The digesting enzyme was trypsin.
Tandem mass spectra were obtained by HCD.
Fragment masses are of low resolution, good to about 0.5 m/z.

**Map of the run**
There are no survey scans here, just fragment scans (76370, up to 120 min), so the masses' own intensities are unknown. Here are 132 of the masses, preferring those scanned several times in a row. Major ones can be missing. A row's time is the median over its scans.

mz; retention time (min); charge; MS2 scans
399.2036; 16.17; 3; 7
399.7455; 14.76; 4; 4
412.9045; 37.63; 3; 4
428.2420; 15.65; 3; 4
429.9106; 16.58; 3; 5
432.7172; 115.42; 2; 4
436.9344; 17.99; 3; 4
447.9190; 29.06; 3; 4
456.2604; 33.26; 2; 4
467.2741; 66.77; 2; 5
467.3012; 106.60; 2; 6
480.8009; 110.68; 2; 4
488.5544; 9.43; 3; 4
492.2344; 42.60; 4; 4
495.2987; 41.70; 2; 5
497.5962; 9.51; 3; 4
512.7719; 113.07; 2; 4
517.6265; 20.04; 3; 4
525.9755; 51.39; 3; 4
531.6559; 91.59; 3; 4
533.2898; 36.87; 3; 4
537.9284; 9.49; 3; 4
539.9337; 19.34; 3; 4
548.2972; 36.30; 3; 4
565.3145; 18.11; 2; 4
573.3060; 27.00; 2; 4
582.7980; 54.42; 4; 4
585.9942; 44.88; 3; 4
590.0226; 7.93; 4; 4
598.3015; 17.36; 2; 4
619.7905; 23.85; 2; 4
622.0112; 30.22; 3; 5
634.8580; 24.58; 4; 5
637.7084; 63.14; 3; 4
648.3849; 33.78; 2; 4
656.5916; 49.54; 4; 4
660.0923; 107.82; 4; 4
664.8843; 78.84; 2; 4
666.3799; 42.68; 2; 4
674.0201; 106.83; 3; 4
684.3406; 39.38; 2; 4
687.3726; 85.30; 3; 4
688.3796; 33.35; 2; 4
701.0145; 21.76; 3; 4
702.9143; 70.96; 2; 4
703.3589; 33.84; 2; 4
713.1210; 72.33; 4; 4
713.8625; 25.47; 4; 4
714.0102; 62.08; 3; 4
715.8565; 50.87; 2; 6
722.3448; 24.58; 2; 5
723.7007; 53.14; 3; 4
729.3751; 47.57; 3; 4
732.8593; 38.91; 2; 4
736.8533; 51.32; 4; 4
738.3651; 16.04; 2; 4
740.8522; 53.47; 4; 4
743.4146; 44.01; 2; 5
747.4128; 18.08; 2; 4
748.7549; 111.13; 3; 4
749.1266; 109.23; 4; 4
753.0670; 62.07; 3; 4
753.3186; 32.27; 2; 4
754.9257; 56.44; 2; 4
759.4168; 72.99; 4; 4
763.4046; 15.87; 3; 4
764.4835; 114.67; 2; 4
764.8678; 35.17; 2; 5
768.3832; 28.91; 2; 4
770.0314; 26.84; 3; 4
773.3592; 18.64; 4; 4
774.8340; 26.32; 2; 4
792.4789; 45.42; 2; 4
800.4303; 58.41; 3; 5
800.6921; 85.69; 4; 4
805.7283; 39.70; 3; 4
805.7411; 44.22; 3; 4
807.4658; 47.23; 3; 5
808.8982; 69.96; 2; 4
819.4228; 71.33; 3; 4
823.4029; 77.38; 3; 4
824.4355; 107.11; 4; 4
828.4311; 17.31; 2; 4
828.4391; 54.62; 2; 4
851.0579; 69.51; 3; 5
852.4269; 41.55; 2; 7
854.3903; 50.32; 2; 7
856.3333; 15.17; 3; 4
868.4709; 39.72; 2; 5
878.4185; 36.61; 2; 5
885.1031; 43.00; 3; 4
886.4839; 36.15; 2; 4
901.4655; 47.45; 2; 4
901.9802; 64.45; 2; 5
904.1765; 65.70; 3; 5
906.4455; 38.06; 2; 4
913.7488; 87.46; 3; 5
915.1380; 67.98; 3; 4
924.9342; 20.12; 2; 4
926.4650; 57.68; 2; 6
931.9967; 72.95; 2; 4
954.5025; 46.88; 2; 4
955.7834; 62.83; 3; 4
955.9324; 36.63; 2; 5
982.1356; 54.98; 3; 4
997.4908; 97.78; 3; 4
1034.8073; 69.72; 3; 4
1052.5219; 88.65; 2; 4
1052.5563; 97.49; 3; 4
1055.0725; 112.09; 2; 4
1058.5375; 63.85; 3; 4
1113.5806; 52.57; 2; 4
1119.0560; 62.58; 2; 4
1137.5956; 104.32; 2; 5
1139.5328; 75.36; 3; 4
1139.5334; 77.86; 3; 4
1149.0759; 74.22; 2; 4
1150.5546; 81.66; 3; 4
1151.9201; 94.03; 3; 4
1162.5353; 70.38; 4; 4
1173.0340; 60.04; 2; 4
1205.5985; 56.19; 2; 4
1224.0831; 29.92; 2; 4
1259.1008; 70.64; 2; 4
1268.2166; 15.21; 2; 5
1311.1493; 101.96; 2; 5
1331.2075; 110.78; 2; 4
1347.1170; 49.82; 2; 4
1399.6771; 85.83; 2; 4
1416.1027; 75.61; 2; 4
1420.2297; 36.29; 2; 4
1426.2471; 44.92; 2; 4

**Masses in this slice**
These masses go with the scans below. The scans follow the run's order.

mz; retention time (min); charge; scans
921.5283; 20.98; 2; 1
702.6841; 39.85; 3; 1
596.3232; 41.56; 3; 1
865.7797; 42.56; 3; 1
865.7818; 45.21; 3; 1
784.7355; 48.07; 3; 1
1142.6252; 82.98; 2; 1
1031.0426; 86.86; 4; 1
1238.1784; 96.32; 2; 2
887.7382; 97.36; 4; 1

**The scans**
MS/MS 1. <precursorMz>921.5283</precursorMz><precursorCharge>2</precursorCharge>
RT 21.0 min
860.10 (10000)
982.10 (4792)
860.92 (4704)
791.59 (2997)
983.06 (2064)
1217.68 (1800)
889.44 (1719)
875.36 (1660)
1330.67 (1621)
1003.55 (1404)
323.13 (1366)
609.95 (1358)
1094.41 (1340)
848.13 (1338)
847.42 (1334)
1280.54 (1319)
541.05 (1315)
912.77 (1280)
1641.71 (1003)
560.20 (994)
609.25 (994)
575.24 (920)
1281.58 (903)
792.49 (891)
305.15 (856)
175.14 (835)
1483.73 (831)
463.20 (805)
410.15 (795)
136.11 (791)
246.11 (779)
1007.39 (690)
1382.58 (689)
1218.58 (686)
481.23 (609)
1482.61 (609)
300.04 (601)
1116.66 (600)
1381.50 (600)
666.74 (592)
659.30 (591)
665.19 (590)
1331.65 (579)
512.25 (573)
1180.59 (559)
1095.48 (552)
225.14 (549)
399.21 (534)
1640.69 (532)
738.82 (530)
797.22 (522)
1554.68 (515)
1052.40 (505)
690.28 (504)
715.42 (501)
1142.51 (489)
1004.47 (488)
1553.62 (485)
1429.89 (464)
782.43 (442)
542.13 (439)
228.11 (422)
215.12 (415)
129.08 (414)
Sequences that fit: {"INGQVITIKGKN(+0.98)GELTR": "90%"}
Labelled peaks:
* 175.14 = y1
* 228.11 = b2
* 512.25 = b5
* 575.24 = y5
* 609.25 = y11^2+
* 690.28 = y6
* 715.42 = y13^2+
* 875.36 = y8
* 912.77 = parent-H2O^2+
* 1003.55 = y9
* 1004.47 = y9 iso1
* 1007.39 = b10-NH3
* 1116.66 = y10
* 1217.68 = y11
* 1218.58 = y11 iso1
* 1330.67 = y12
* 1331.65 = y12 iso1
* 1429.89 = y13

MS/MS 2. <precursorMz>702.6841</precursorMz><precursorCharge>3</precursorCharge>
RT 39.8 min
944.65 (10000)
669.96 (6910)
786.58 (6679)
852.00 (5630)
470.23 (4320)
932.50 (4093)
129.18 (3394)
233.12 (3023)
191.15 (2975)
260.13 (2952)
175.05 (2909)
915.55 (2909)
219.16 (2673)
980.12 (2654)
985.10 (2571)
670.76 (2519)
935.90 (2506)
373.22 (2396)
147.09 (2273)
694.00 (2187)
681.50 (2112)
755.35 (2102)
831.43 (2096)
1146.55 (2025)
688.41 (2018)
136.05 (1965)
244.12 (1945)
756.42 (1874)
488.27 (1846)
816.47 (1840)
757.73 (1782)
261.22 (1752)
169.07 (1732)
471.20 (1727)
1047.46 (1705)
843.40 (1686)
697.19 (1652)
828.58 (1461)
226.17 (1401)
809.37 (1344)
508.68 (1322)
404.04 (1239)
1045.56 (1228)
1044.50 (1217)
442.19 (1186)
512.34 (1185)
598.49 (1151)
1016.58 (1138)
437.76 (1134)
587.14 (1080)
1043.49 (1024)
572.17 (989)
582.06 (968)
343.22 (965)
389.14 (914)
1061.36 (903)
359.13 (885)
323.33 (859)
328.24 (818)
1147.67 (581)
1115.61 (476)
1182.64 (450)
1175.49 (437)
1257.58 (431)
Sequences that fit: {"M(+15.99)AGQMGNERVTVQSLDVVR": "99%"}
Labelled peaks:
* 175.05 = y1
* 191.15 = a2
* 219.16 = b2
* 373.22 = y3
* 404.04 = b4
* 488.27 = y4
* 508.68 = y9^2+
* 688.41 = y6
* 786.58 = y14^2+
* 816.47 = y7
* 852.00 = y15^2+
* 915.55 = y8
* 944.65 = y17^2+
* 980.12 = y18^2+
* 1016.58 = y9
* 1115.61 = y10

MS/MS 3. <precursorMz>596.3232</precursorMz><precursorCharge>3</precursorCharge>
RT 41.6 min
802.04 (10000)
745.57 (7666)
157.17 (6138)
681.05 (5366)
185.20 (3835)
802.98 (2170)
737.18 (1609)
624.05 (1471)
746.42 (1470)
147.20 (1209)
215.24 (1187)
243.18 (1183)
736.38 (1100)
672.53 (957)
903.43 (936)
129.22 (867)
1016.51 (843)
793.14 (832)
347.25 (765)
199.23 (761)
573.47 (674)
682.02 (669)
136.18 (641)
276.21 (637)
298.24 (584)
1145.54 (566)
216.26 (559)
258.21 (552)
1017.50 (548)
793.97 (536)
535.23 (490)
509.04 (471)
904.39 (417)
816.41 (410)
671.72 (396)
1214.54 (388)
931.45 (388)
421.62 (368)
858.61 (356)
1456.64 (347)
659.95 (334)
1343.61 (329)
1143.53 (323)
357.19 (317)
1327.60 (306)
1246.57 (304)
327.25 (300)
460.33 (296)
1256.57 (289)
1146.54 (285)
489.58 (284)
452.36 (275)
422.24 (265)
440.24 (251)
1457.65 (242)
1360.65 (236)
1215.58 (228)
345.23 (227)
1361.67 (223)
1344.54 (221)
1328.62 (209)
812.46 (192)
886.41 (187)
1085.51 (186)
Sequences that fit: {"ALLENTELSAREIAEK": "99%"}
Labelled peaks:
* 129.22 = y1-H2O
* 147.20 = y1
* 157.17 = a2
* 185.20 = b2
* 258.21 = y2-H2O
* 276.21 = y2
* 298.24 = b3
* 347.25 = y3
* 452.36 = y8^2+
* 460.33 = y4
* 509.04 = y9^2+
* 573.47 = y10^2+
* 624.05 = y11^2+
* 681.05 = y12^2+
* 736.38 = y13-H2O^2+
* 737.18 = y13-NH3^2+
* 745.57 = y6 or y13^2+
* 793.14 = y14-H2O^2+
* 802.04 = y14^2+
* 816.41 = y7
* 858.61 = y15^2+
* 903.43 = y8
* 904.39 = y8 iso1
* 1016.51 = y9
* 1017.50 = y9 iso1
* 1145.54 = y10
* 1146.54 = y10 iso1
* 1246.57 = y11
* 1327.60 = b12
* 1328.62 = b12 iso1
* 1360.65 = y12
* 1361.67 = y12 iso1

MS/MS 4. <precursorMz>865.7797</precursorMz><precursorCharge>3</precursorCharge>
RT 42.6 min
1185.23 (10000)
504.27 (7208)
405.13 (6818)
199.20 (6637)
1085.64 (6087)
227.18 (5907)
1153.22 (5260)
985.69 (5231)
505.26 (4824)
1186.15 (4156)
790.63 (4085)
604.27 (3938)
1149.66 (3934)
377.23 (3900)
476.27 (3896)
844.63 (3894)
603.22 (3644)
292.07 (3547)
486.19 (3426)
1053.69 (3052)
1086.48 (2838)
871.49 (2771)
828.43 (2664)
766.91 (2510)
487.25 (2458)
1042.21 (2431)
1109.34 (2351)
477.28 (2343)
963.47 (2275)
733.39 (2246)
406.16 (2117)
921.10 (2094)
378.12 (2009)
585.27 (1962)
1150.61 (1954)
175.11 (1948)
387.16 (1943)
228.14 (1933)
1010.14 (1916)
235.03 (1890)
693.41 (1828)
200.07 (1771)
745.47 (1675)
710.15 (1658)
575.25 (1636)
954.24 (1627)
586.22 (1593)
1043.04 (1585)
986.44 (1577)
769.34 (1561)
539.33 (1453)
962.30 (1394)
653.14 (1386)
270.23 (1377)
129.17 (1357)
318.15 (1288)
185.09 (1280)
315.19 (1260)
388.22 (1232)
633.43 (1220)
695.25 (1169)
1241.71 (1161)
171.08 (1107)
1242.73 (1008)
Sequences that fit: {"ILAQSIEVYQRKEEVVGAEM(+15.99)MR": "55%", "ILAQSIEVYQRKEEVVGAEMM(+15.99)R": "45%"}
The doubt is over which residue is modified.
Labelled peaks, assuming the first:
* 175.11 = y1
* 199.20 = a2
* 227.18 = b2
* 270.23 = a3
* 405.13 = y7^2+
* 653.14 = y5
* 695.25 = y17^3+
* 710.15 = y6
* 766.91 = y19^3+
* 828.43 = y21^3+
* 844.63 = b14^2+
* 871.49 = y14^2+
* 921.10 = y15^2+
* 985.69 = y16^2+
* 1042.21 = y17^2+
* 1085.64 = y18^2+
* 1149.66 = y19^2+
* 1185.23 = y20^2+
* 1241.71 = y21^2+

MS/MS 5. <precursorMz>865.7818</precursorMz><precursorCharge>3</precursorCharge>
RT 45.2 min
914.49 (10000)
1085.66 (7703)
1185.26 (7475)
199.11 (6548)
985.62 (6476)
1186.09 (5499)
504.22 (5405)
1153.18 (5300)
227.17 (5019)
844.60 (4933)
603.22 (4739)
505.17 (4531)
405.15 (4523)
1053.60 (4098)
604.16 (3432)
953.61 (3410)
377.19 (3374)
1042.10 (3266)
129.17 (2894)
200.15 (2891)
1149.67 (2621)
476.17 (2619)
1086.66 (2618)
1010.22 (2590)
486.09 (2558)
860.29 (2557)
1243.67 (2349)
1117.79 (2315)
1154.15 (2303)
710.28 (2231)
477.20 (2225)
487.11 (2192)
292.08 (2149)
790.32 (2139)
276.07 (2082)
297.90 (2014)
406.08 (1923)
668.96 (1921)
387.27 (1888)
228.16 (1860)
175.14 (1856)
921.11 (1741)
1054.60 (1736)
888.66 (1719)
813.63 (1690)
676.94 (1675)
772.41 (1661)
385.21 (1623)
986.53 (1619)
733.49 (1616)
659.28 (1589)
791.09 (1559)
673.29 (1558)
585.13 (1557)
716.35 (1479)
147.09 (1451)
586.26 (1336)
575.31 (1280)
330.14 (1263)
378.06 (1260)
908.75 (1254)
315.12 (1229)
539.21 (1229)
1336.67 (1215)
Sequences that fit: {"ILAQSIEVYQRKEEVVGAEM(+15.99)MR": "55%", "ILAQSIEVYQRKEEVVGAEMM(+15.99)R": "40%"}
The doubt is over which residue is modified.
Labelled peaks, assuming the first:
* 175.14 = y1
* 199.11 = a2
* 227.17 = b2
* 405.15 = y7^2+
* 710.28 = y6
* 844.60 = b14^2+
* 921.11 = y15^2+
* 985.62 = y16^2+
* 1042.10 = y17^2+
* 1085.66 = y18^2+
* 1149.67 = y19^2+
* 1185.26 = y20^2+

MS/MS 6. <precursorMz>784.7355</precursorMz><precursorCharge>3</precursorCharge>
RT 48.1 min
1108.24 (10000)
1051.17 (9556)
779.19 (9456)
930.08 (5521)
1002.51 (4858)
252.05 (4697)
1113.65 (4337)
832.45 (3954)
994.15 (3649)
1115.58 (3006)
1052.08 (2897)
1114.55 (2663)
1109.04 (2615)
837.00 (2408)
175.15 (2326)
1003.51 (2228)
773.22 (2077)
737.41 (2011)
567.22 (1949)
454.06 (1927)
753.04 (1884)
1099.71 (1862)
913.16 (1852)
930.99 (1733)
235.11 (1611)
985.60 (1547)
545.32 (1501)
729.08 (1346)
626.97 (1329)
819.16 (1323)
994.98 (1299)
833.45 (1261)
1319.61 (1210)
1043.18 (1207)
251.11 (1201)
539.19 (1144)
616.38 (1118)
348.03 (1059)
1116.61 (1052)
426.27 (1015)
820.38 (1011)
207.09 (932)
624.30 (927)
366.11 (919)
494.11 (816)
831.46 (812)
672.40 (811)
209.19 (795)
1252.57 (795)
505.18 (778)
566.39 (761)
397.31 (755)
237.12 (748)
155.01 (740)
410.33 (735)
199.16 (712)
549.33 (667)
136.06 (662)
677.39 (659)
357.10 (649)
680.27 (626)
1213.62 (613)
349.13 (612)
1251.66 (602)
Sequences that fit: {"HNNQGESELIVGNLTLNMGRR": "99%"}
Labelled peaks:
* 175.15 = y1
* 235.11 = b2-NH3
* 252.05 = b2
* 348.03 = b3-H2O
* 366.11 = b3
* 494.11 = b4
* 505.18 = b9^2+
* 566.39 = y10^2+
* 672.40 = y12^2+
* 680.27 = b6
* 729.08 = y13^2+
* 837.00 = y15^2+
* 930.08 = y17^2+
* 994.15 = y18^2+
* 1002.51 = b19-H2O^2+
* 1051.17 = y19^2+
* 1108.24 = y20^2+
* 1213.62 = y11-NH3

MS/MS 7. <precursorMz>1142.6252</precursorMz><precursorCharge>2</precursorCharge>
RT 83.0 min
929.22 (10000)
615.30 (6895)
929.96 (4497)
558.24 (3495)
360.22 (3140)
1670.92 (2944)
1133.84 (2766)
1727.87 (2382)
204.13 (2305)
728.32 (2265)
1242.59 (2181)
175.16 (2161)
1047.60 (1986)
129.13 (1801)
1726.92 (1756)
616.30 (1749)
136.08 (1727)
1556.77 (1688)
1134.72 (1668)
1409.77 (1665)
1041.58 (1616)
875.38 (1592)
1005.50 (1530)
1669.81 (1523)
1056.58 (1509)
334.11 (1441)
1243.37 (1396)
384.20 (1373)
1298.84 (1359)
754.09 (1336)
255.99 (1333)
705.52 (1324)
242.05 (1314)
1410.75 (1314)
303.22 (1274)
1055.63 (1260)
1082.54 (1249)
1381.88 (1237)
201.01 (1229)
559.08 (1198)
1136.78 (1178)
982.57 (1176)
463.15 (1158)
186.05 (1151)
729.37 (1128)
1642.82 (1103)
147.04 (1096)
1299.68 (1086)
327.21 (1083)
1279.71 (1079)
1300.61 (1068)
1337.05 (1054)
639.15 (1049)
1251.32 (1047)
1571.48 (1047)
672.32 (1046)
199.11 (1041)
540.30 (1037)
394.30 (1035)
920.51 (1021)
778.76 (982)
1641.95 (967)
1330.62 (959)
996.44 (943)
Sequences that fit: {"AGLADPNRPIGSFLFLGPTGVGK": "99%"}
Labelled peaks:
* 129.13 = b2 or y1-H2O
* 147.04 = y1
* 186.05 = y2-H2O
* 204.13 = y2
* 242.05 = b3
* 303.22 = y3
* 360.22 = y4
* 540.30 = y6-H2O
* 558.24 = y6
* 559.08 = y6 iso1
* 615.30 = y7
* 616.30 = y7 iso1
* 639.15 = b7
* 705.52 = b14^2+
* 728.32 = y8
* 729.37 = y8 iso1
* 875.38 = b9-NH3 or y9
* 929.22 = y18^2+
* 1005.50 = b10
* 1133.84 = parent-H2O^2+
* 1279.71 = y13
* 1409.77 = b14
* 1410.75 = b14 iso1
* 1556.77 = b15
* 1669.81 = b16
* 1726.92 = b17

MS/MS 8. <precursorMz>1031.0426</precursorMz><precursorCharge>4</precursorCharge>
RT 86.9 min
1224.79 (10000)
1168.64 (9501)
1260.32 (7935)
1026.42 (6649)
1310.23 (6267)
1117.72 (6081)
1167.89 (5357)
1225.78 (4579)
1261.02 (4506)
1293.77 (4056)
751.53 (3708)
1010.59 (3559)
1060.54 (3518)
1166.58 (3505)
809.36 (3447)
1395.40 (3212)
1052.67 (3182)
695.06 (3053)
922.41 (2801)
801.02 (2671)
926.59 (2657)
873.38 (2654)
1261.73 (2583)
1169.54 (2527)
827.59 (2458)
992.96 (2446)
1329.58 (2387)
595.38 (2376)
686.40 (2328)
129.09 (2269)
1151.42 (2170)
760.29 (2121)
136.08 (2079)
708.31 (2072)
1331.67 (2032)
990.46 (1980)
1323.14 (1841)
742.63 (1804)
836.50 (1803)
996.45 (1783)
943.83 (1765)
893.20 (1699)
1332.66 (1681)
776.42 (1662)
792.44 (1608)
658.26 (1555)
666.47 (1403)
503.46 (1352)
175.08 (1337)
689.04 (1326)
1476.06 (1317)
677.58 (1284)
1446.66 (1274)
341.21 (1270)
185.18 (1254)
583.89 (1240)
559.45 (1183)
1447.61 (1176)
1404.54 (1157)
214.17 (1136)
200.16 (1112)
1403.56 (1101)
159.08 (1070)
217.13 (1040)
Sequences that fit: {"QLDQTTQRFNVGLVAITDVQNARAQYDTVLANEVTAR at M+2": "75%", "QLDQTTQRFNVGLVAITDVQN(+0.98)ARAQYDTVLANEVTAR at M+1": "5%"}
Deamidation and a 13C precursor both add about 1 Da.
Labelled peaks, assuming the first:
* 136.08 = immonium Y
* 175.08 = y1
* 214.17 = a2
* 666.47 = b11^2+
* 695.06 = b12^2+
* 751.53 = b13^2+
* 760.29 = y7
* 801.02 = b14^2+
* 836.50 = b15^2+
* 873.38 = y8
* 893.20 = b16^2+
* 943.83 = b17^2+
* 1010.59 = y18^2+
* 1026.42 = parent-H2O^4+
* 1060.54 = y19^2+
* 1117.72 = y20^2+
* 1167.89 = y21^2+
* 1224.79 = y22^2+
* 1260.32 = y23^2+
* 1293.77 = y35^3+
* 1331.67 = b11
* 1332.66 = b11 iso1

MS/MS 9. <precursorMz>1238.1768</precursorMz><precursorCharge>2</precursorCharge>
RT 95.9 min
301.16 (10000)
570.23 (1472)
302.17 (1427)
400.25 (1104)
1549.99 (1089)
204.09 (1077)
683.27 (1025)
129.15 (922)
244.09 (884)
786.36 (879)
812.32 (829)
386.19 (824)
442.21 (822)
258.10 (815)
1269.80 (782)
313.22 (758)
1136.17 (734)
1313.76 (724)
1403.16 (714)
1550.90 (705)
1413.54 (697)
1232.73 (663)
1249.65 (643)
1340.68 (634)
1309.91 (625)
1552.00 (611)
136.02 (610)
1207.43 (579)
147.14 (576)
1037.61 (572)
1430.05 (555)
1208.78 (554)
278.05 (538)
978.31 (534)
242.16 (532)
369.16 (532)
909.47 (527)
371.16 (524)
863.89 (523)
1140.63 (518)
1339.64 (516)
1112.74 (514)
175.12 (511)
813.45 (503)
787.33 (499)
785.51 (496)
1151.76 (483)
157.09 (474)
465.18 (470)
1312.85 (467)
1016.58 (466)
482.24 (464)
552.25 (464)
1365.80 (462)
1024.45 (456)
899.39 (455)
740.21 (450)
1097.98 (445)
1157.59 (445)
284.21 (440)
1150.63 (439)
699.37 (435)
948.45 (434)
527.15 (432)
Sequences that fit: {"AIQQ(+0.98)QIENPLAQQILSGELVPGK": "80%", "AIQQQ(+0.98)IENPLAQQILSGELVPGK": "10%", "AIQ(+0.98)QQIENPLAQQILSGELVPGK": "5%"}
The doubt is over which residue is modified.
Labelled peaks, assuming the first:
* 129.15 = y1-H2O
* 147.14 = y1
* 157.09 = a2
* 204.09 = y2
* 284.21 = y3-NH3
* 301.16 = y3
* 313.22 = b3
* 400.25 = y4
* 442.21 = b4
* 552.25 = b5-H2O
* 570.23 = b5
* 683.27 = b6
* 699.37 = y7
* 786.36 = y8
* 787.33 = y8 iso1
* 812.32 = b7
* 813.45 = b7 iso1
* 899.39 = y9
* 909.47 = b8-NH3
* 1140.63 = y11
* 1339.64 = y13
* 1549.99 = y15
* 1550.90 = y15 iso1

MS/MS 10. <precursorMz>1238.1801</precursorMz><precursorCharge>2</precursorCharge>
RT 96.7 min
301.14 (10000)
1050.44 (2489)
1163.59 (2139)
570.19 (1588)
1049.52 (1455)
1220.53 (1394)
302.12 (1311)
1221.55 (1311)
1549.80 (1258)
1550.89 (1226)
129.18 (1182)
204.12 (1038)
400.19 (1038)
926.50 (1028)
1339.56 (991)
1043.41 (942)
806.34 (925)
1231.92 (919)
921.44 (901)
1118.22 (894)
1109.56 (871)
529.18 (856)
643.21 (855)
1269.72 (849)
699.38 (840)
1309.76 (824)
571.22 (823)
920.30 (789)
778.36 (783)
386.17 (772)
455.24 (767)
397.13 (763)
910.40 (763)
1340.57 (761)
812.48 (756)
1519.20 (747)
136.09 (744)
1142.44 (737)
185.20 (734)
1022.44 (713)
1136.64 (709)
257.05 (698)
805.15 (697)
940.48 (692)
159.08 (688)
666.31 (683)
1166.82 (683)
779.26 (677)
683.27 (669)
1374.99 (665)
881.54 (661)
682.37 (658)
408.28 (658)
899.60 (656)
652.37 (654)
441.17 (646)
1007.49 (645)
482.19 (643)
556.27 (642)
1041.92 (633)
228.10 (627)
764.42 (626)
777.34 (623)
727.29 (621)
Sequences that fit: {"AIQQQ(+0.98)IENPLAQQILSGELVPGK": "75%", "AIQ(+0.98)QQIENPLAQQILSGELVPGK": "15%", "AIQQ(+0.98)QIENPLAQQILSGELVPGK": "10%"}
The doubt is over which residue is modified.
Labelled peaks, assuming the first:
* 185.20 = b2
* 204.12 = y2
* 301.14 = y3
* 400.19 = y4
* 441.17 = b4
* 570.19 = b5
* 666.31 = b6-NH3
* 682.37 = y7-NH3
* 683.27 = b6
* 699.38 = y7
* 812.48 = b7
* 881.54 = y9-H2O
* 899.60 = y9
* 926.50 = b8
* 1136.64 = b10
* 1339.56 = y13
* 1340.57 = y13 iso1
* 1549.80 = y15
* 1550.89 = y15 iso1

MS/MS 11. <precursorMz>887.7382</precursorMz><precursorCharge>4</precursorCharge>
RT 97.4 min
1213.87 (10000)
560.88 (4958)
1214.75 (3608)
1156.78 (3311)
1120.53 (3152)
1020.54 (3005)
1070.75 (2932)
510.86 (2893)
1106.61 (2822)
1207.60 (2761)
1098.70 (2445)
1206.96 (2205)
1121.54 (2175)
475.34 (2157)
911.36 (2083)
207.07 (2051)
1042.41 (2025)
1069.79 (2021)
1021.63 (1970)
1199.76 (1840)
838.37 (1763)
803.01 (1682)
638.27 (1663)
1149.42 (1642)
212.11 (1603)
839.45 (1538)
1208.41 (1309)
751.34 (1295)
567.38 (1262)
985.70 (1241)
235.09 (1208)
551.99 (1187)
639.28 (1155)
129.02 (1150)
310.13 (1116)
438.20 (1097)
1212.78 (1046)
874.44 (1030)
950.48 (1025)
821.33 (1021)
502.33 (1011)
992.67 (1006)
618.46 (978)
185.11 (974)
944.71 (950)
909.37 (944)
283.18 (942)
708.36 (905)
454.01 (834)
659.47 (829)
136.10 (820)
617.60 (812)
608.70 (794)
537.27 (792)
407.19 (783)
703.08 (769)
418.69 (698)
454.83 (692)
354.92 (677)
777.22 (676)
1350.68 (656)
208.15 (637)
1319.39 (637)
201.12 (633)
Sequences that fit: {"LPIRVELQALTTSDFERILTEPNASITVQYK at M+2": "98%"}
Labelled peaks:
* 129.02 = y1-H2O
* 136.10 = immonium Y
* 310.13 = y2
* 354.92 = b6^2+
* 438.20 = y3
* 475.34 = b8^2+
* 510.86 = b9^2+
* 537.27 = y4
* 560.88 = y10^2+
* 567.38 = b10^2+
* 638.27 = y5
* 708.36 = b6
* 751.34 = y6
* 821.33 = b7 or y7-NH3
* 838.37 = y7
* 909.37 = y8
* 985.70 = b17^2+
* 1020.54 = b9
* 1021.63 = b9 iso1
* 1042.41 = b18^2+
* 1098.70 = b19^2+
* 1120.53 = y10
* 1121.54 = y10 iso1
* 1149.42 = b20^2+
* 1156.78 = y20^2+
* 1207.60 = y21^2+
* 1213.87 = b21^2+
* 1319.39 = b23^2+
* 1350.68 = y12

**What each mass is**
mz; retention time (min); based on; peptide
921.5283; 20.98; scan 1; INGQVITIKGKN(+0.98)GELTR
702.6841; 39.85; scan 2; M(+15.99)AGQMGNERVTVQSLDVVR
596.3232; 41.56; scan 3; ALLENTELSAREIAEK
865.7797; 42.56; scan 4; ILAQSIEVYQRKEEVVGAEM(+15.99)MR (site uncertain)
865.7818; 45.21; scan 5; ILAQSIEVYQRKEEVVGAEM(+15.99)MR (site uncertain)
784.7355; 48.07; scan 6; HNNQGESELIVGNLTLNMGRR
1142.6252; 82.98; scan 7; AGLADPNRPIGSFLFLGPTGVGK
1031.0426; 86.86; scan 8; QLDQTTQRFNVGLVAITDVQNARAQYDTVLANEVTAR at M+2 (uncertain)
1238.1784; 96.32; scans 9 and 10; AIQQ(+0.98)QIENPLAQQILSGELVPGK (site uncertain)
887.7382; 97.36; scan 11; LPIRVELQALTTSDFERILTEPNASITVQYK at M+2